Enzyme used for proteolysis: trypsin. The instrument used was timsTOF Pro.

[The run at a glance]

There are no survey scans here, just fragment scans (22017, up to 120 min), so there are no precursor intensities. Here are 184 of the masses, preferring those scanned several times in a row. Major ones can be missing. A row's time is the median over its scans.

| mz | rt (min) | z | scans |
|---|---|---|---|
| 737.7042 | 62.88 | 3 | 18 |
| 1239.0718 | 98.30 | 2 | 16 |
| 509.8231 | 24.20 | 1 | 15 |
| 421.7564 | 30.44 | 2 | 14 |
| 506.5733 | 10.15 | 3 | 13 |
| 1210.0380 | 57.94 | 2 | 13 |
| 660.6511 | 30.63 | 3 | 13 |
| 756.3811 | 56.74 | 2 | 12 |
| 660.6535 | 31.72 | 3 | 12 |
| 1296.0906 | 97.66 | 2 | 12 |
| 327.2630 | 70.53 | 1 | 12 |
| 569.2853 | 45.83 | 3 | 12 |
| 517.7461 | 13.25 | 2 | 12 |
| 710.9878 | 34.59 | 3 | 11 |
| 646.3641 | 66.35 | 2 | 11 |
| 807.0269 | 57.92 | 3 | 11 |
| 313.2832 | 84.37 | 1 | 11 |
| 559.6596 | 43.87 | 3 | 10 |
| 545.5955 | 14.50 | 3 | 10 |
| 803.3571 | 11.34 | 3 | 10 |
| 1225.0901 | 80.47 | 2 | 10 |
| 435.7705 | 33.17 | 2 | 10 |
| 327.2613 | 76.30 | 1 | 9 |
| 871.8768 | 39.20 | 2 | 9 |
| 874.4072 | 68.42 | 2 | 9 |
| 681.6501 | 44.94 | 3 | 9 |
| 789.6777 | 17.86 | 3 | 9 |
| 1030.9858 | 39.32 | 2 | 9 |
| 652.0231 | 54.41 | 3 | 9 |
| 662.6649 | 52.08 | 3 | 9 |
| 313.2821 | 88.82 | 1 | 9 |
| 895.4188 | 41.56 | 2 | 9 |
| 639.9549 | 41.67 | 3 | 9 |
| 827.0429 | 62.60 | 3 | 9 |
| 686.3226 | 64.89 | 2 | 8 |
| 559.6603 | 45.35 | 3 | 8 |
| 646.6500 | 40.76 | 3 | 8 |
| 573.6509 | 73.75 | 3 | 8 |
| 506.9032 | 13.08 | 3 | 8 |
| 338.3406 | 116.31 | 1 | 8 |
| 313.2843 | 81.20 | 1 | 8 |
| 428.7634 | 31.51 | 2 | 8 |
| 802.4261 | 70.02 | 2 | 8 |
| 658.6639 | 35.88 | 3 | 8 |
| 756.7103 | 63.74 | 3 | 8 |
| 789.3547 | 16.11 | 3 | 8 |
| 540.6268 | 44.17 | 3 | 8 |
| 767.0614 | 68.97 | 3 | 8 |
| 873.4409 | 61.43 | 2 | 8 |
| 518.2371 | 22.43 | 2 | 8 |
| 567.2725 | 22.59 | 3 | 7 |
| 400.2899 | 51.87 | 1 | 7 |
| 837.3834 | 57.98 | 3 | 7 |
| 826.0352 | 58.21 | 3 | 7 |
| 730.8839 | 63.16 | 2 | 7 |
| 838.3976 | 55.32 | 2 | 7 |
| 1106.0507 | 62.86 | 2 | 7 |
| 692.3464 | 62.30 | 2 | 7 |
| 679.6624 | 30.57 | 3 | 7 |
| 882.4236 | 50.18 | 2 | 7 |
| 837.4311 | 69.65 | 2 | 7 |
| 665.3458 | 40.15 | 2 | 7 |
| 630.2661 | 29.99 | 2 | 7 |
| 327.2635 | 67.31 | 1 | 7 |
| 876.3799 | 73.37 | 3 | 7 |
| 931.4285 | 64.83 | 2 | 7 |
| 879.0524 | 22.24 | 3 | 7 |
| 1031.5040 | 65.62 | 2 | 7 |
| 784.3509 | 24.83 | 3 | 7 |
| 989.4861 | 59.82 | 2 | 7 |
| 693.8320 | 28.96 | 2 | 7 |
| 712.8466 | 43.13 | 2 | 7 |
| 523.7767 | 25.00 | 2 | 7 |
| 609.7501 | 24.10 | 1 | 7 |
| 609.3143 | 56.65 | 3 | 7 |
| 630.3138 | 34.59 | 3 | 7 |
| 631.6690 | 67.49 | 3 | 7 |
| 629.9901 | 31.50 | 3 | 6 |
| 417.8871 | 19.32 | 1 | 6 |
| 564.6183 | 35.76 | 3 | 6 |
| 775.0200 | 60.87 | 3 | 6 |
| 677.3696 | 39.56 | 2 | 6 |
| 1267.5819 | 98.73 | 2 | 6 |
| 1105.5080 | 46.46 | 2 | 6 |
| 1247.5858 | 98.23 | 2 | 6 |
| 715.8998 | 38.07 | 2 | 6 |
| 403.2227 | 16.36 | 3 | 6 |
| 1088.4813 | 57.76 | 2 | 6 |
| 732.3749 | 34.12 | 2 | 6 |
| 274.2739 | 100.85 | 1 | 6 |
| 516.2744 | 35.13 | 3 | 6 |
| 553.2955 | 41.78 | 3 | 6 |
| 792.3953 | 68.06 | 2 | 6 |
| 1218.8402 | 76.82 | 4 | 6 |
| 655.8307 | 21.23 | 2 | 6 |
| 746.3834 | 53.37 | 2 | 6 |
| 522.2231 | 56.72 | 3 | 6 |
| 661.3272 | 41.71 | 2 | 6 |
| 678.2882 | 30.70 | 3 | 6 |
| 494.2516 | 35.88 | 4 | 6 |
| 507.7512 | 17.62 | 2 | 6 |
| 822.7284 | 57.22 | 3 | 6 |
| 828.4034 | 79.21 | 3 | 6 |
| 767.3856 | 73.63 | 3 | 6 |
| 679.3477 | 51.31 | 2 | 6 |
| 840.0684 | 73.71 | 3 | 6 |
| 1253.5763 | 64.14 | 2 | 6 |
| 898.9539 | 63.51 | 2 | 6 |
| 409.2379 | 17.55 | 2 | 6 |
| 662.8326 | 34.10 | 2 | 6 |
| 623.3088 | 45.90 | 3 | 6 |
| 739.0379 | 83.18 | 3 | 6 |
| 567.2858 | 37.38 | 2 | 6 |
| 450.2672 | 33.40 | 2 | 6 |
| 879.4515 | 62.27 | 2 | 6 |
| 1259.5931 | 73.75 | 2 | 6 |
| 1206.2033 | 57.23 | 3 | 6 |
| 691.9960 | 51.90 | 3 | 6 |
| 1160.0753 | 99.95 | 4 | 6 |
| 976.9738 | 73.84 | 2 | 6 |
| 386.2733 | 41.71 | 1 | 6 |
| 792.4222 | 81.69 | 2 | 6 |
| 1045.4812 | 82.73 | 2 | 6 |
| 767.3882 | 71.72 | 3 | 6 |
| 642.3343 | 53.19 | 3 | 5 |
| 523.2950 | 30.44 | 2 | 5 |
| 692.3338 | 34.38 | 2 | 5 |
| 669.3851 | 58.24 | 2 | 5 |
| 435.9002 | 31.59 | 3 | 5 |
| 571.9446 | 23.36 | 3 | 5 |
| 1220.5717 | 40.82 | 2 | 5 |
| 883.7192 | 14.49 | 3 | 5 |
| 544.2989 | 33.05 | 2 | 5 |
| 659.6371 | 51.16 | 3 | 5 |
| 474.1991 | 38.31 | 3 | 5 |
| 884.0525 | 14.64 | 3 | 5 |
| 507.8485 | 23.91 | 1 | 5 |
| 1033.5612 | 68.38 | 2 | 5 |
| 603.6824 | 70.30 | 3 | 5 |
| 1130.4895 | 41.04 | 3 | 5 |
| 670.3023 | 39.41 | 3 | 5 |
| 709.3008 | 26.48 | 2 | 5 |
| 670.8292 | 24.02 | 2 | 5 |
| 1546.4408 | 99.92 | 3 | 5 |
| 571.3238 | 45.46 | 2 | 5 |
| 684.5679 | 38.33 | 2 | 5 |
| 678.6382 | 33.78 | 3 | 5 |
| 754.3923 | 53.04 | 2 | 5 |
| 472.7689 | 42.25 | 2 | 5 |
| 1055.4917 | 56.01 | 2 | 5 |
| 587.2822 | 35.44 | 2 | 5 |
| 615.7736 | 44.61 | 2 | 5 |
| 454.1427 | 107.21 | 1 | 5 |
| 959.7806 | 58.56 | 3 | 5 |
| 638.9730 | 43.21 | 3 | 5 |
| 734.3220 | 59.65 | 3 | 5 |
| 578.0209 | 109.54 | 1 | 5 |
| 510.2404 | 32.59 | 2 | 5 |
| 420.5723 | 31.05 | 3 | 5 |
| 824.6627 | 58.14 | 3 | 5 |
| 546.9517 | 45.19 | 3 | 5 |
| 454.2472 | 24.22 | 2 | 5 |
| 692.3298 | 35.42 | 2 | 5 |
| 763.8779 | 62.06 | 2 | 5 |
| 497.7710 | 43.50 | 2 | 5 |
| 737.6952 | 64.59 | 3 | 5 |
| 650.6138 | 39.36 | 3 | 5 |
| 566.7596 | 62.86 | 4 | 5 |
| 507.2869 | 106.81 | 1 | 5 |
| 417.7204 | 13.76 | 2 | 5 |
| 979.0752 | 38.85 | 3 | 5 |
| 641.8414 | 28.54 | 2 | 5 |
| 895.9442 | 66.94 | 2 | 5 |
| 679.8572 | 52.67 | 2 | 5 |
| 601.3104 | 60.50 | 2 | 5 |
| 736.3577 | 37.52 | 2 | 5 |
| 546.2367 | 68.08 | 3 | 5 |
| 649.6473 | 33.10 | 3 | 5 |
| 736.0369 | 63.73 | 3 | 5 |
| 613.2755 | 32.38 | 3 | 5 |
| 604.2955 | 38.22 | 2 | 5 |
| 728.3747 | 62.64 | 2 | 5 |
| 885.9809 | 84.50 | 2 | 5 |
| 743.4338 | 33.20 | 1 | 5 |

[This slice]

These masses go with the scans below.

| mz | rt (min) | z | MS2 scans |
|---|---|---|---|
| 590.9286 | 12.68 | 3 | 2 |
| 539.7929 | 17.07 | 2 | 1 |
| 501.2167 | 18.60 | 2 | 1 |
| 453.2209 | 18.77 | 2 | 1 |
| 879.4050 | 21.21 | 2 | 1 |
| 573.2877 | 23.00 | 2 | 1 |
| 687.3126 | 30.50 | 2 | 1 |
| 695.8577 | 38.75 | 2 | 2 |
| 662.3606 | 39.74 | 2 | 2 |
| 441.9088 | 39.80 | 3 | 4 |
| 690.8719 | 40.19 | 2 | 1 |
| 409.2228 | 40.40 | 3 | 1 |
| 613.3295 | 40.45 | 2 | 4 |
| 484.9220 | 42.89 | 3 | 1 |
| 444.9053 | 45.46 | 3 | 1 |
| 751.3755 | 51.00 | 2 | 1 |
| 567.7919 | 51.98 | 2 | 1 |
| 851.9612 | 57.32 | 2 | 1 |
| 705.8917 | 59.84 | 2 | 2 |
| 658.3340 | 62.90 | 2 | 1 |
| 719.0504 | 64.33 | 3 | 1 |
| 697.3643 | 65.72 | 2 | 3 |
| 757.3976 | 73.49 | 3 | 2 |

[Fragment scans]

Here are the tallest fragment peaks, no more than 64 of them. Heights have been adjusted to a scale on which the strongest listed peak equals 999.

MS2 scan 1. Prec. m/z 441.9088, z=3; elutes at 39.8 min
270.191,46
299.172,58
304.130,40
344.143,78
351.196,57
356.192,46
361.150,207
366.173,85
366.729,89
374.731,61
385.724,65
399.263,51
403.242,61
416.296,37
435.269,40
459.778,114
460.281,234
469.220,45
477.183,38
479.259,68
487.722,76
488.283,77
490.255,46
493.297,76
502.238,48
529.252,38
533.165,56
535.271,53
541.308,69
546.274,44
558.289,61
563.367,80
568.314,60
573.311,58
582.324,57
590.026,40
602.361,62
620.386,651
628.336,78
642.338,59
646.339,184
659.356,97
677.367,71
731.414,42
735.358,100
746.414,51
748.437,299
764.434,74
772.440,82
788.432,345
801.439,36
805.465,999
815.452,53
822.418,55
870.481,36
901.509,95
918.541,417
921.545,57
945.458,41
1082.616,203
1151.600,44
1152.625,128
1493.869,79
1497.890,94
What each peak is:
mz,ion
416.30,y3 +RIK
563.37,y4 +F
620.39,y5 +G
748.44,y6 +Q
374.73,y6++
805.47,y7 +G
403.24,y7++
918.54,y8 +L
459.78,y8++
541.31,y9++ +Y
731.41,y6-NH3
788.43,y7-NH3
901.51,y8-NH3
568.31,y10-NH3++
502.24,b5-NH3
270.19,int. RI
299.17,int. LGQ
356.19,int. LGQG
Best hit: GNAYLGQGFRIK (almost certain, 99%)

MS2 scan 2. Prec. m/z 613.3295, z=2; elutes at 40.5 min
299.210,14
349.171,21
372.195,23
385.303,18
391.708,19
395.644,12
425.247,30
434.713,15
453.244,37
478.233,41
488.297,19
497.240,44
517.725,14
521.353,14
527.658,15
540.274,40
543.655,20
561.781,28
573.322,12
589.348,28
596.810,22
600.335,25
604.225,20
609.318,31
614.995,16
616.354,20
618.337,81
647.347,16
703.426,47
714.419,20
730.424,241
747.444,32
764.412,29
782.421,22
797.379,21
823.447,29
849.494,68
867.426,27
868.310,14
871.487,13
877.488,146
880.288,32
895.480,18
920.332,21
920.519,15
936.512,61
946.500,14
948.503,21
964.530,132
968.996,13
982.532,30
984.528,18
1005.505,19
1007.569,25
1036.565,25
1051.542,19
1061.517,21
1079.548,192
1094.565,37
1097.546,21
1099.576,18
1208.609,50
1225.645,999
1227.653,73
What each peak is:
mz,ion
349.17,y3 +SDK
609.32,y5 +IF
730.42,b6
877.49,b7 +F
964.53,b8 +S
1079.55,b9 +D
540.27,b9++
478.23,y4-H2O
867.43,y7-H2O
434.71,y7-NH3++
1094.57,y9-H2O
453.24,b4-NH3
946.50,b8-H2O
849.49,a7
1225.65,parent
Best hit: LAREFIFSDK (highly likely, 95%)

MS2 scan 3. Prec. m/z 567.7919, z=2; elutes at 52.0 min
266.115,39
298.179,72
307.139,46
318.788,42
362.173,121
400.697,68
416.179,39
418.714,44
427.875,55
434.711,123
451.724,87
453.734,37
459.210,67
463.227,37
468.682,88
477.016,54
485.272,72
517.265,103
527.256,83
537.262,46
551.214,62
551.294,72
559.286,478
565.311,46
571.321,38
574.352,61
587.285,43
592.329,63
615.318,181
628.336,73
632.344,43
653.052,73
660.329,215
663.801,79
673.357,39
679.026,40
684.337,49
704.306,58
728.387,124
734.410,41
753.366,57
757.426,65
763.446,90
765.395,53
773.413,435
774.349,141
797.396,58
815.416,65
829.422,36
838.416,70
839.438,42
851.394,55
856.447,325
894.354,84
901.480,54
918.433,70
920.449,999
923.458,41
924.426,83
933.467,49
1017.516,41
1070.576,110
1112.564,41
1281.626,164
What each peak is:
mz,ion
559.29,y4
660.33,y5 +T
773.41,y6 +I
920.45,y7 +M(ox)
517.27,y8++ +L
362.17,b3 +TLM(ox)
673.36,b6 +ITP
856.45,y7-CH4SO
451.72,y7-H2O++
485.27,y8-CH4SO++
Best hit: TLM(ox)ITPWEK (almost certain, 99%)

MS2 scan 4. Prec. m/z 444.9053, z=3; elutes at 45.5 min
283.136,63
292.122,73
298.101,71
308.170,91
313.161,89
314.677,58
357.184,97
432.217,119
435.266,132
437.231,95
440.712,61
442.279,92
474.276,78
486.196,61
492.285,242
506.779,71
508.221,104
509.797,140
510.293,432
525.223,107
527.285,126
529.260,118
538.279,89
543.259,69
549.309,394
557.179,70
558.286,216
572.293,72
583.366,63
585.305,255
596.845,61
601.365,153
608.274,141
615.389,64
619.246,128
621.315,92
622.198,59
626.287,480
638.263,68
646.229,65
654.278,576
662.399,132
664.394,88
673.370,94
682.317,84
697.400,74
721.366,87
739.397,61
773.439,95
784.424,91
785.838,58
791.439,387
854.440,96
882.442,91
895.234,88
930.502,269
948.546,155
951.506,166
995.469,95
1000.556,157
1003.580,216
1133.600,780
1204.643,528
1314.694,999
What each peak is:
mz,ion
435.27,y3 +LFR
492.29,y4 +G
549.31,y5 +G
662.40,y6 +L
791.44,y7 +E
474.28,y8++ +R
509.80,y9++ +A
1133.60,y10 +D
1204.64,y11 +A
773.44,y7-H2O
930.50,y8-NH3
1000.56,y9-H2O
298.10,b3-NH3
654.28,b6-NH3
440.71,b9-H2O++
Best hit: QADARELGGLFR (almost certain, 99%)

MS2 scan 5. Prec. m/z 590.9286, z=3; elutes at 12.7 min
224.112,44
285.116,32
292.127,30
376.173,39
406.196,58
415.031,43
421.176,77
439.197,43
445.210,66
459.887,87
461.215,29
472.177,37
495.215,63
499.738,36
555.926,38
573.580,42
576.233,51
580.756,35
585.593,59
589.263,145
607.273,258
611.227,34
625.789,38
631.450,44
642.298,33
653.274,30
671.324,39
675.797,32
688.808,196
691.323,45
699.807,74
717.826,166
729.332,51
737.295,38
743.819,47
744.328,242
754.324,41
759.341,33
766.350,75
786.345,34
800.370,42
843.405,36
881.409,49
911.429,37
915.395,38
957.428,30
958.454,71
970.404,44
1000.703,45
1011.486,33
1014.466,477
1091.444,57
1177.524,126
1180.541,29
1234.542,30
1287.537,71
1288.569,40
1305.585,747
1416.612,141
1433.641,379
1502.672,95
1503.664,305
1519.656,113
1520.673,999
What each peak is:
mz,ion
406.20,y4
607.27,y6 +SN
744.33,y7 +H
843.41,y8 +V
957.43,y9 +N
1014.47,y10 +G
1177.52,y11 +Y
589.26,y11++
1305.59,y13 +GA
688.81,y14++ +A
1433.64,y15 +G
1520.67,y16 +S
580.76,y11-NH3++
1288.57,y13-NH3
1416.61,y15-NH3
1502.67,y16-H2O
1503.66,y16-NH3
576.23,b7-H2O
292.13,int. GAY
Best hit: SYSGAGAYGNVHSNSGSR (almost certain, 99%)

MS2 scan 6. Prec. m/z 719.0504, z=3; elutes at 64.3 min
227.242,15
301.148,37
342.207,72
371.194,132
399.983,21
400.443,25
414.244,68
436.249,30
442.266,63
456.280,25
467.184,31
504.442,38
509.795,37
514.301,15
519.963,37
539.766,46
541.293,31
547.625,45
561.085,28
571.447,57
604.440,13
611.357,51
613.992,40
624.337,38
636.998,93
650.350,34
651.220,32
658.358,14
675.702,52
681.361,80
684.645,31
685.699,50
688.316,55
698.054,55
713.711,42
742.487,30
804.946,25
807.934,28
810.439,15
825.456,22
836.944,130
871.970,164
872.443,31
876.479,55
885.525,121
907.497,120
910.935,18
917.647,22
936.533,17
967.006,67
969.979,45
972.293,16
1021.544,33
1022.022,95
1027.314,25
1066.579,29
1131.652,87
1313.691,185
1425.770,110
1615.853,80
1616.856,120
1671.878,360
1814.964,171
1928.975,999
What each peak is:
mz,ion
442.27,y4
1313.69,y11
807.93,y14++ +TSI
1671.88,y15 +G
871.97,y16++ +A
907.50,y17++ +A
1928.98,y18 +D
1021.54,y19++ +L
681.36,y19+++
342.21,b3 +LLD
541.29,b6 +AAG
624.34,b7-H2O
301.15,int. AAGT
371.19,int. LDAA
Best hit: LLDAAGTSIPTRM(ox)WIAPPTK (highly likely, 90%)

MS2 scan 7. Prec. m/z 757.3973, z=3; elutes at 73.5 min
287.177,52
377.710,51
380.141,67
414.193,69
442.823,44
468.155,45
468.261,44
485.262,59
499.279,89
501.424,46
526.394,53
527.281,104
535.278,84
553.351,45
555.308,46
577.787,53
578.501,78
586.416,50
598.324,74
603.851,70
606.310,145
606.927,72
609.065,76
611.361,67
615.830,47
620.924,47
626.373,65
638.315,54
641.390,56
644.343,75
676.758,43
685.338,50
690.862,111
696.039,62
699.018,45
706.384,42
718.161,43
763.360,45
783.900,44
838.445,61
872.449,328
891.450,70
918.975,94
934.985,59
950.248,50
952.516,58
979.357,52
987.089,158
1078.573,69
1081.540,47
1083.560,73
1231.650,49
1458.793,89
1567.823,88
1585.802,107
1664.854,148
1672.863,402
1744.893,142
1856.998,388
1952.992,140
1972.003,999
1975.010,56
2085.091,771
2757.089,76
What each peak is:
mz,ion
535.28,y5
606.31,y6 +A
891.45,y8 +WV
615.83,y11++ +PIE
1585.80,y14 +QRA
1672.86,y15 +S
872.45,y16++ +A
1857.00,y17 +L
1972.00,y18 +D
2085.09,y19 +L
1078.57,y20++ +A
414.19,b4
527.28,b5 +L
598.32,b6 +A
685.34,b7 +S
485.26,b9++ +QR
1664.85,b15
1567.82,y14-H2O
Best hit: NALDLASQRAPIEWVAVDSSK (almost certain, 99%)

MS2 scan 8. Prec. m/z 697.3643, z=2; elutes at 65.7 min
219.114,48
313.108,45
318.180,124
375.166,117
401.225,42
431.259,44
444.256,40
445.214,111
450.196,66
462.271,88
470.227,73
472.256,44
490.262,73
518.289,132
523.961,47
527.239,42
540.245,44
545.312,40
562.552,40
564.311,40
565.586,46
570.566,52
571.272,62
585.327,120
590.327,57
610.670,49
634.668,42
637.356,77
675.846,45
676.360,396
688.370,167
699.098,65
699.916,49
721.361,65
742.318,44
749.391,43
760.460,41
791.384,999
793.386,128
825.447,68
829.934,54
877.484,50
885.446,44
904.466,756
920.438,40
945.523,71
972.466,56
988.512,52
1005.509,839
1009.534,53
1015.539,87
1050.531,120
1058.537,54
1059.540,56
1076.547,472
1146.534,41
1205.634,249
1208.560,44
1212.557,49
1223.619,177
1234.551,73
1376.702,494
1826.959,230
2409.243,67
What each peak is:
mz,ion
518.29,y4
676.36,y6 +SA
791.38,y7 +D
904.47,y8 +I
1005.51,y9 +T
1076.55,y10 +A
1223.62,y11 +F
318.18,b3 +GLF
490.26,b5 +AT
1058.54,y10-H2O
472.26,b5-H2O
585.33,b6-H2O
462.27,a5
1059.54,y10-H2O iso1
Best hit: GLFATIDSATIER (almost certain, 99%)

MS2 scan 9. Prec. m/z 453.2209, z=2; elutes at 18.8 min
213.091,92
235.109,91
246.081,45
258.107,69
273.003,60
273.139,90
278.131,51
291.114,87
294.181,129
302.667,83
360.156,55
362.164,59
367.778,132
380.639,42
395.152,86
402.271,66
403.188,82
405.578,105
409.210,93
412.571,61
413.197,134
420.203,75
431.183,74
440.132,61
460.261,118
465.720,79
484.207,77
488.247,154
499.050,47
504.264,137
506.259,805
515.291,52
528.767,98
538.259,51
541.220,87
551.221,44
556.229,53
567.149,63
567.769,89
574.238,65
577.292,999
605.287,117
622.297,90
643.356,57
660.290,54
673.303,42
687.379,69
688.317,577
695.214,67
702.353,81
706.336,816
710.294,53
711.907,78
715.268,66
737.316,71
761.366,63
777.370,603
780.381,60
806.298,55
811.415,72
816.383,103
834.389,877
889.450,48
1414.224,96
What each peak is:
mz,ion
294.18,y2 +FK
409.21,y3 +D
506.26,y4 +P
577.29,y5 +A
706.34,y6 +E
777.37,y7 +A
834.39,y8 +G
488.25,y4-H2O
688.32,y6-H2O
816.38,y8-H2O
258.11,int. GAE
360.16,int. PDF
Best hit: AGAEAPDFK (almost certain, 99%)

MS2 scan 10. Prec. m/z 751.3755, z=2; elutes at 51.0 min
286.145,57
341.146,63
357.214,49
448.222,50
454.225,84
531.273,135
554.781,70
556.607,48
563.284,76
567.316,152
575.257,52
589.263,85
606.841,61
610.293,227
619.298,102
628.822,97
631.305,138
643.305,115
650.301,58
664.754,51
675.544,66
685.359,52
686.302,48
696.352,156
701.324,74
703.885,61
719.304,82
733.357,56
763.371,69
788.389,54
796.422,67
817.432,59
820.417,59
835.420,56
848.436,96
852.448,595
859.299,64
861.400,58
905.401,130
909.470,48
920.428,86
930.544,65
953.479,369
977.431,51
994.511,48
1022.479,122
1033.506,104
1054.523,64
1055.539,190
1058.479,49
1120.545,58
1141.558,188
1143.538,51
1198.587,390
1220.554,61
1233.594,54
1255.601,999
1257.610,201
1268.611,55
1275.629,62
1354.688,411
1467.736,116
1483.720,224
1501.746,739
What each peak is:
mz,ion
567.32,y5
696.35,y6 +E
852.45,y8 +GV
953.48,y9 +T
1054.52,y10 +T
1141.56,y11 +S
1198.59,y12 +G
1255.60,y13 +G
1354.69,y14 +V
448.22,b5
1022.48,b11
1268.61,b13 +FV
835.42,y8-NH3
619.30,y13-H2O++
788.39,b9-H2O
1501.75,parent
Best hit: FVGGSTTGVESFVSK (almost certain, 99%)

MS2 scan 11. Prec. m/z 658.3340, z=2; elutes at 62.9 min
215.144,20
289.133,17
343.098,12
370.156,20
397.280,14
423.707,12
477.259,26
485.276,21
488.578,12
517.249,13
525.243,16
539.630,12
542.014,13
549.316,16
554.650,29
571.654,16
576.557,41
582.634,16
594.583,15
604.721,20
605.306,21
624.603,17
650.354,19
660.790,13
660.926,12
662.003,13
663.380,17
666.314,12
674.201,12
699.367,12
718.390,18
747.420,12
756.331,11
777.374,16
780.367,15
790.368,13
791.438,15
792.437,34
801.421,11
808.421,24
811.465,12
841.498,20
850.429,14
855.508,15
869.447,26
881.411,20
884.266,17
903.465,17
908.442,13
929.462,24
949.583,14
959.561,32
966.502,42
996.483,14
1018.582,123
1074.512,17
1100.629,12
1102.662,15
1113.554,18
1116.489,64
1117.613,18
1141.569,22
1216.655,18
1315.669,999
What each peak is:
mz,ion
549.32,y5
791.44,y7 +EL
1018.58,y9 +AR
525.24,b5
881.41,b9
1141.57,b11 +LF
Best hit: (pyro)-QADARELGGLFR (highly likely, 90%)

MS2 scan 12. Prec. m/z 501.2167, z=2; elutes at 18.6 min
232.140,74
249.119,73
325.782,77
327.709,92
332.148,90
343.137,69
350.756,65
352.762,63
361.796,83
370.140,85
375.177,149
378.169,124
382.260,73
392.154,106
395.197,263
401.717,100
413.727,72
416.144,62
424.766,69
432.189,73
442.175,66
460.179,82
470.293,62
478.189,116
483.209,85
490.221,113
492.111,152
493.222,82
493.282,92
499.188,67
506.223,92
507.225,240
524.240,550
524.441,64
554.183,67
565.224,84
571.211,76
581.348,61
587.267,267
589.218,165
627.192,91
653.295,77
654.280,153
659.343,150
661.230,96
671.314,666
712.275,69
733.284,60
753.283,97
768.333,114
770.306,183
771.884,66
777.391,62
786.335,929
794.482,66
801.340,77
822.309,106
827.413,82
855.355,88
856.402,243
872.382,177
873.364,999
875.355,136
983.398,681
What each peak is:
mz,ion
232.14,y2 +GR
395.20,y3 +Y
524.24,y4 +E
671.31,y5 +F
786.34,y6 +D
873.36,y7 +S
478.19,b4
770.31,b6 +EY
378.17,y3-NH3
506.22,y4-H2O
507.23,y4-NH3
653.30,y5-H2O
654.28,y5-NH3
768.33,y6-H2O
855.36,y7-H2O
460.18,b4-H2O
589.22,b5-H2O
753.28,b6-NH3
Best hit: QSDFEYGR (almost certain, 99%)

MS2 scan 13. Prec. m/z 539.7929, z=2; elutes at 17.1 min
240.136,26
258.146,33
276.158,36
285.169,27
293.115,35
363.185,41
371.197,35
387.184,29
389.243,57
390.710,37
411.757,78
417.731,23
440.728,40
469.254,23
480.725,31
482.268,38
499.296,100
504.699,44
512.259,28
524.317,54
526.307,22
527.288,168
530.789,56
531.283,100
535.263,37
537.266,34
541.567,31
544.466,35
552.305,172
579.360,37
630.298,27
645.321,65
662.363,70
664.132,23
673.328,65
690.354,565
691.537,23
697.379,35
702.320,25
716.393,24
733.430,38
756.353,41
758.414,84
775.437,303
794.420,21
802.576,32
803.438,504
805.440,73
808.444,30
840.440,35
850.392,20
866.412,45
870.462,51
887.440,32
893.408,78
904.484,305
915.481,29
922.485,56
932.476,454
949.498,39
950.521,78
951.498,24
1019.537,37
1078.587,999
What each peak is:
mz,ion
276.16,y2 +EK
389.24,y3 +L
552.31,y4 +Y
794.42,y6 +LE
922.49,y7 +Q
285.17,b2 +RQ
527.29,b4 +LE
690.35,b5 +Y
803.44,b6 +L
932.48,b7 +E
258.15,y2-H2O
904.48,y7-H2O
673.33,b5-NH3
499.30,a4
662.36,a5
530.79,parent-H2O++
531.28,parent-NH3++
1078.59,parent
Best hit: RQLEYLEK (almost certain, 99%)

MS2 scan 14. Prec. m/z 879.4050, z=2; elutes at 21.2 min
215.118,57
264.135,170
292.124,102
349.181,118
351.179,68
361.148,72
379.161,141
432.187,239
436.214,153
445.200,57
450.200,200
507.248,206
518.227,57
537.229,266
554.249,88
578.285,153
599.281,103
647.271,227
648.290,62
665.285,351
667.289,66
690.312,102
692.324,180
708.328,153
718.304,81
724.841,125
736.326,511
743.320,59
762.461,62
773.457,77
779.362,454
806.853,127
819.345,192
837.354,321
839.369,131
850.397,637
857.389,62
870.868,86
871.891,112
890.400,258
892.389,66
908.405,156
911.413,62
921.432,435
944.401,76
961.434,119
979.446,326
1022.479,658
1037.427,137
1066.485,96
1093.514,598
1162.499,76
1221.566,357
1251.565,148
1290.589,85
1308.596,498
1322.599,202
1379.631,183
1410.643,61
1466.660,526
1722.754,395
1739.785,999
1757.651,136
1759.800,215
What each peak is:
mz,ion
349.18,y3 +SSR
436.21,y4 +S
507.25,y5 +A
578.29,y6 +A
692.32,y7 +N
779.36,y8 +S
850.40,y9 +A
921.43,y10 +A
1022.48,y11 +T
1093.51,y12 +A
1221.57,y13 +Q
1308.60,y14 +S
1379.63,y15 +A
690.31,y15++
1466.66,y16 +S
292.12,b2 +(cam)-AY
379.16,b3 +S
450.20,b4 +A
537.23,b5 +S
665.29,b6 +Q
736.33,b7 +A
837.35,b8 +T
908.41,b9 +A
979.45,b10 +A
1066.49,b11 +S
1251.57,b13 +NA
1322.60,b14 +A
1290.59,y14-H2O
724.84,y16-H2O++
806.85,y17-NH3++
361.15,b3-H2O
432.19,b4-H2O
647.27,b6-H2O
718.30,b7-H2O
819.35,b8-H2O
890.40,b9-H2O
961.43,b10-H2O
1162.50,b12-H2O
264.14,a2
708.33,a7
Best hit: (cam)-AYSASQATAASNAASSSR (more likely than not, 65%) or other (less likely, 35%)

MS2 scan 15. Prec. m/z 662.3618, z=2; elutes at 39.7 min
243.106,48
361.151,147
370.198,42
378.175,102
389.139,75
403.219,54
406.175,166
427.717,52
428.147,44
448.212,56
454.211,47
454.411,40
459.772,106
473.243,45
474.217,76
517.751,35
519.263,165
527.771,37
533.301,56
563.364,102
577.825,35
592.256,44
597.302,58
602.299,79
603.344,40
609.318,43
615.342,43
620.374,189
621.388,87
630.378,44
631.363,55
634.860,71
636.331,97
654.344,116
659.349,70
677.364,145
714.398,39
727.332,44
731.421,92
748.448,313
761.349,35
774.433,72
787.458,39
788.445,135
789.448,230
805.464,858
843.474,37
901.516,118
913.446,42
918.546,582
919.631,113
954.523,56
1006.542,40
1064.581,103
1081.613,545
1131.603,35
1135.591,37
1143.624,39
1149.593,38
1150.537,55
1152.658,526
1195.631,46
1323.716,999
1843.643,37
The same neutral mass as scan 1, at another charge and at about the same time. Shared peaks include scan 1's y4, y6, y7, y8 and y8++.
What each peak is:
mz,ion
563.36,y4
748.45,y6 +QG
805.46,y7 +G
918.55,y8 +L
459.77,y8++
1081.61,y9 +Y
1152.66,y10 +A
243.11,b3 +GNA
406.18,b4 +Y
519.26,b5 +L
761.35,b8 +GQG
731.42,y6-NH3
788.45,y7-NH3
901.52,y8-NH3
1064.58,y9-NH3
389.14,b4-NH3
378.18,a4
1323.72,parent
Best hit: GNAYLGQGFRIK (almost certain, 99%)

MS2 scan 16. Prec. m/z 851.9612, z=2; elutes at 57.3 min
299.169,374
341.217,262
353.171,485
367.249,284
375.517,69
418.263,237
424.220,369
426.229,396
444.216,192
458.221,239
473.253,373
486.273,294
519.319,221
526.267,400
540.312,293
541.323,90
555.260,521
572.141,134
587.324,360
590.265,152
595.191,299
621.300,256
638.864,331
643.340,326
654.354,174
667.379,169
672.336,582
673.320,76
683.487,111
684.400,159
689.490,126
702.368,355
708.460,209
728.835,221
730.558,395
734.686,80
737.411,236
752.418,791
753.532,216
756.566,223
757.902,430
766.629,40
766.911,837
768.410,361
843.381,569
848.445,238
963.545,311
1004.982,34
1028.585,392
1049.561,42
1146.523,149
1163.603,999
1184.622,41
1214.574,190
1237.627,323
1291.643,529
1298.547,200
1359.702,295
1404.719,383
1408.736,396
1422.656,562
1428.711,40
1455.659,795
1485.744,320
What each peak is:
mz,ion
418.26,y4
519.32,y5 +T
737.41,y7 +AF
1049.56,y10 +SPQ
1163.60,y11 +N
1291.64,y13 +GA
766.91,y15++ +QL
299.17,b3 +AVQ
540.31,b6 +LGA
654.35,b7 +N
1184.62,b12
848.45,y8-NH3
473.25,y9-NH3++
757.90,y15-H2O++
341.22,int. VQL
Best hit: AVQLGANSPQAFTTLGK (almost certain, 99%)

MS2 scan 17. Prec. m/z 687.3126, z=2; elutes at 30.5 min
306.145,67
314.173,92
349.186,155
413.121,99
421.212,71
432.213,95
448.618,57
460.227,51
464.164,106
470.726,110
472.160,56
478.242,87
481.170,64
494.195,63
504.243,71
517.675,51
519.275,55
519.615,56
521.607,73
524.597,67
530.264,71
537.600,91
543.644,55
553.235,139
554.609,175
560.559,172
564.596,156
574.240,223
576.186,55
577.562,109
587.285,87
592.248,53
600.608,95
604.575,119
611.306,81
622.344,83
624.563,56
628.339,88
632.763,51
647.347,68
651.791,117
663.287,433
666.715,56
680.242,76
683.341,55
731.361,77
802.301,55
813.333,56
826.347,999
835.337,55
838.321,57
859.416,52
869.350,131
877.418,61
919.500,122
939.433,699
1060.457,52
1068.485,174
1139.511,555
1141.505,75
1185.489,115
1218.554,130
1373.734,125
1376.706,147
What each peak is:
mz,ion
592.25,y5
663.29,y6 +A
826.35,y7 +Y
939.43,y8 +L
1068.49,y9 +E
1139.51,y10 +A
651.79,y11++ +Y
306.15,b3 +AYA
574.24,y5-H2O
530.26,b5-H2O
Best hit: AYAELYAQDDSK (almost certain, 99%)

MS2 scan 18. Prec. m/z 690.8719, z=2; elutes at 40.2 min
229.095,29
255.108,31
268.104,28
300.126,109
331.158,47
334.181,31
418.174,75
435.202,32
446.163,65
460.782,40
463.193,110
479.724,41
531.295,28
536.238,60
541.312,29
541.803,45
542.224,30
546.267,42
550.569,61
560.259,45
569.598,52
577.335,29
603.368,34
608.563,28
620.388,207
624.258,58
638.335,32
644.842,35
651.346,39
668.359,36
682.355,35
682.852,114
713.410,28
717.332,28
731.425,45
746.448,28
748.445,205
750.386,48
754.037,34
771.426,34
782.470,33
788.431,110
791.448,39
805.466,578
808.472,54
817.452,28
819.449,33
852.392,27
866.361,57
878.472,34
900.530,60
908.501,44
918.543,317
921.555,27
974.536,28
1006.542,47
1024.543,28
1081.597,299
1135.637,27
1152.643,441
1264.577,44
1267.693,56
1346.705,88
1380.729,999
Compared with scan 15, the neutral mass is about 57.02 Da heavier. Recurring here: scan 15's y6, y7, y8, y9 and y10. Shifted by that mass: scan 15's b3 to 300.13, b4 to 463.19, y4 to 620.39 (y5 here).
What each peak is:
mz,ion
620.39,y5
748.45,y6 +Q
805.47,y7 +G
918.54,y8 +L
1081.60,y9 +Y
541.31,y9++
1152.64,y10 +A
229.10,b2 +(cam)-GN
300.13,b3 +A
463.19,b4 +Y
603.37,y5-NH3
731.43,y6-NH3
788.43,y7-NH3
1135.64,y10-NH3
446.16,b4-NH3
682.36,parent-NH3++
1380.73,parent
Best hit: (cam)-GNAYLGQGFRIK (about even, 60%) or other (about even, 40%)

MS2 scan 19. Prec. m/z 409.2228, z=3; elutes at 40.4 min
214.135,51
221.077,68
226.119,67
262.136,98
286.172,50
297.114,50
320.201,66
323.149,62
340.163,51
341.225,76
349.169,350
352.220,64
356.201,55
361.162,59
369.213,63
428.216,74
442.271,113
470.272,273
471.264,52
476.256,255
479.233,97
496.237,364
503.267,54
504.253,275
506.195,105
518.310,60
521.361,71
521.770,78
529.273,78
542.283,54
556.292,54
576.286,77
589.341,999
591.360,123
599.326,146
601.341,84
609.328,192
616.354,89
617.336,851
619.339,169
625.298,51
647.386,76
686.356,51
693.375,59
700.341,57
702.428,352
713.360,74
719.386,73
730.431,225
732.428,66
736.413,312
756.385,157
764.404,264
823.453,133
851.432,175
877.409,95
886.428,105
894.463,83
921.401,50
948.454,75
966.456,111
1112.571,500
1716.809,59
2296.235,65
The same neutral mass as scan 2, in a different charge state and at about the same time. Recurring here: scan 2's b6, y3 and y5.
What each peak is:
mz,ion
262.14,y2 +DK
349.17,y3 +S
496.24,y4 +F
609.33,y5 +I
756.39,y6 +F
1112.57,y9 +ARE
341.23,b3 +LAR
470.27,b4 +E
617.34,b5 +F
730.43,b6 +I
599.33,b5-H2O
442.27,a4
589.34,a5
702.43,a6
504.25,int. AREF
Best hit: LAREFIFSDK (almost certain, 99%)

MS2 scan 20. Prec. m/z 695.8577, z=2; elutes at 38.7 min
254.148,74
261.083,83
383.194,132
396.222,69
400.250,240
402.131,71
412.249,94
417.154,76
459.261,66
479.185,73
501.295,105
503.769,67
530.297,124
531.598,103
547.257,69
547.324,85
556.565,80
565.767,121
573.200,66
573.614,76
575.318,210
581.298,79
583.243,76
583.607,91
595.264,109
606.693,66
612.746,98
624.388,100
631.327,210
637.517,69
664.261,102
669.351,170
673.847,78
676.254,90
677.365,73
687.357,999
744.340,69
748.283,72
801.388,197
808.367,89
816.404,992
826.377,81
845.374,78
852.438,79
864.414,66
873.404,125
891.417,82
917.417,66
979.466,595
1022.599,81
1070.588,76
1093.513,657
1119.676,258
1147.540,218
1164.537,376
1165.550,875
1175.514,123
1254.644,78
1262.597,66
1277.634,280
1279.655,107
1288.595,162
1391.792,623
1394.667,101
What each peak is: -
Best hit: no confident match

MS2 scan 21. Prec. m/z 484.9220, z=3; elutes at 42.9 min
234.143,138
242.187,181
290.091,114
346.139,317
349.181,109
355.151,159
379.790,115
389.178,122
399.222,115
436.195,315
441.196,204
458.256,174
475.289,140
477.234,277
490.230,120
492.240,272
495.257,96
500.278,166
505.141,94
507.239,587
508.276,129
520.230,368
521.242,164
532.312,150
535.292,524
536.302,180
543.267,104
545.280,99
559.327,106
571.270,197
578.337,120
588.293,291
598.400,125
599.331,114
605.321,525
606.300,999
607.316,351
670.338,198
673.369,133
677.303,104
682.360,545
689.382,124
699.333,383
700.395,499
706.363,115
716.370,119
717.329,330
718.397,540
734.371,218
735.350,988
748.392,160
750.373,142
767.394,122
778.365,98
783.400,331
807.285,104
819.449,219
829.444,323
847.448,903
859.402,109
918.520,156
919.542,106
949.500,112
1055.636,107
What each peak is:
mz,ion
234.14,y2 +SK
436.20,y4 +SD
507.24,y5 +A
606.30,y6 +V
735.35,y7 +E
670.34,y12++
242.19,b2 +IK
458.26,b4 +DT
605.32,b5 +F
718.40,b6 +L
847.45,b7 +E
717.33,y7-H2O
588.29,b5-NH3
700.40,b6-H2O
829.44,b7-H2O
500.28,b9-H2O++
819.45,a7
477.23,int. DTFL
492.24,int. KDTF
Best hit: IKDTFLEVASDSK (almost certain, 99%)

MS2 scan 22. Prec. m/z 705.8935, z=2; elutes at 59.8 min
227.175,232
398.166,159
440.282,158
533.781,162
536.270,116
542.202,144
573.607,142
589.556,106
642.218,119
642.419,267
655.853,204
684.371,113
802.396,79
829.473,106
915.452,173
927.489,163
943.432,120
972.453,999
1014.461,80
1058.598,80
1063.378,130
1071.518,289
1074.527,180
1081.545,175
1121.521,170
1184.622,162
What each peak is:
mz,ion
915.45,y9
972.45,y10 +G
1071.52,y11 +V
536.27,y11++
1184.62,y12 +L
227.18,b2 +LL
Best hit: LLLVGGGPEDEAIK (highly likely, 90%)

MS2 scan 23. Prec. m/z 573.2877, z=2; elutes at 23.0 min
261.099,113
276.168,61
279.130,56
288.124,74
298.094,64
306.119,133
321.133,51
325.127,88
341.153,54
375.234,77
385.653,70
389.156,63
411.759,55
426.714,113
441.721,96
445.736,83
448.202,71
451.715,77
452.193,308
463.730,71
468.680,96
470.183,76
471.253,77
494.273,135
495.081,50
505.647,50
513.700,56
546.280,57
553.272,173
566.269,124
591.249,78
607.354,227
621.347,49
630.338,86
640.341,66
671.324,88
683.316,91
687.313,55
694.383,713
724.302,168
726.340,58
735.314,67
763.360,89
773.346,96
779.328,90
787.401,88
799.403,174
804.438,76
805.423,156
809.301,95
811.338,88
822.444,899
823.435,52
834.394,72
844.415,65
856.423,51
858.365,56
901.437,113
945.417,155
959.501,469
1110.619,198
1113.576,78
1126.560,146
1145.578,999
What each peak is:
mz,ion
276.17,y2 +TR
494.27,y4 +FA
607.35,y5 +L
694.38,y6 +S
822.44,y7 +Q
959.50,y8 +H
452.19,b4
804.44,y7-H2O
805.42,y7-NH3
471.25,y8-H2O++
306.12,b3-H2O
Best hit: DAHQSLFATR (almost certain, 99%)

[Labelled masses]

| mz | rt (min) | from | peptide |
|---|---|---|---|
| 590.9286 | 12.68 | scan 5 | SYSGAGAYGNVHSNSGSR |
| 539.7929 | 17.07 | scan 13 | RQLEYLEK |
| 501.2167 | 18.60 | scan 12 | QSDFEYGR |
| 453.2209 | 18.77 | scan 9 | AGAEAPDFK |
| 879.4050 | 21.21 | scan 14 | (cam)-AYSASQATAASNAASSSR (uncertain) |
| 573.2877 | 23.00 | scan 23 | DAHQSLFATR |
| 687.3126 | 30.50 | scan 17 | AYAELYAQDDSK |
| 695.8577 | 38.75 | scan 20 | no label |
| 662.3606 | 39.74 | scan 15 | GNAYLGQGFRIK |
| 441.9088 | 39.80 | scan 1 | GNAYLGQGFRIK |
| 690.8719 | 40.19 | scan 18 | (cam)-GNAYLGQGFRIK (uncertain) |
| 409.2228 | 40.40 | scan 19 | LAREFIFSDK |
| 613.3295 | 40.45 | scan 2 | LAREFIFSDK |
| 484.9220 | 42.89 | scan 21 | IKDTFLEVASDSK |
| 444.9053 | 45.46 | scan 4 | QADARELGGLFR |
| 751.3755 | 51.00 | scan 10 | FVGGSTTGVESFVSK |
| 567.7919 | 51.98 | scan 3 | TLM(ox)ITPWEK |
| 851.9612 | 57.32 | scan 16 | AVQLGANSPQAFTTLGK |
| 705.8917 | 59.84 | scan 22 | LLLVGGGPEDEAIK |
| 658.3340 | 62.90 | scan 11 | (pyro)-QADARELGGLFR |
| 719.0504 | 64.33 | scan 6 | LLDAAGTSIPTRM(ox)WIAPPTK |
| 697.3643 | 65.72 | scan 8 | GLFATIDSATIER |
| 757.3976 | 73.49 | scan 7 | NALDLASQRAPIEWVAVDSSK |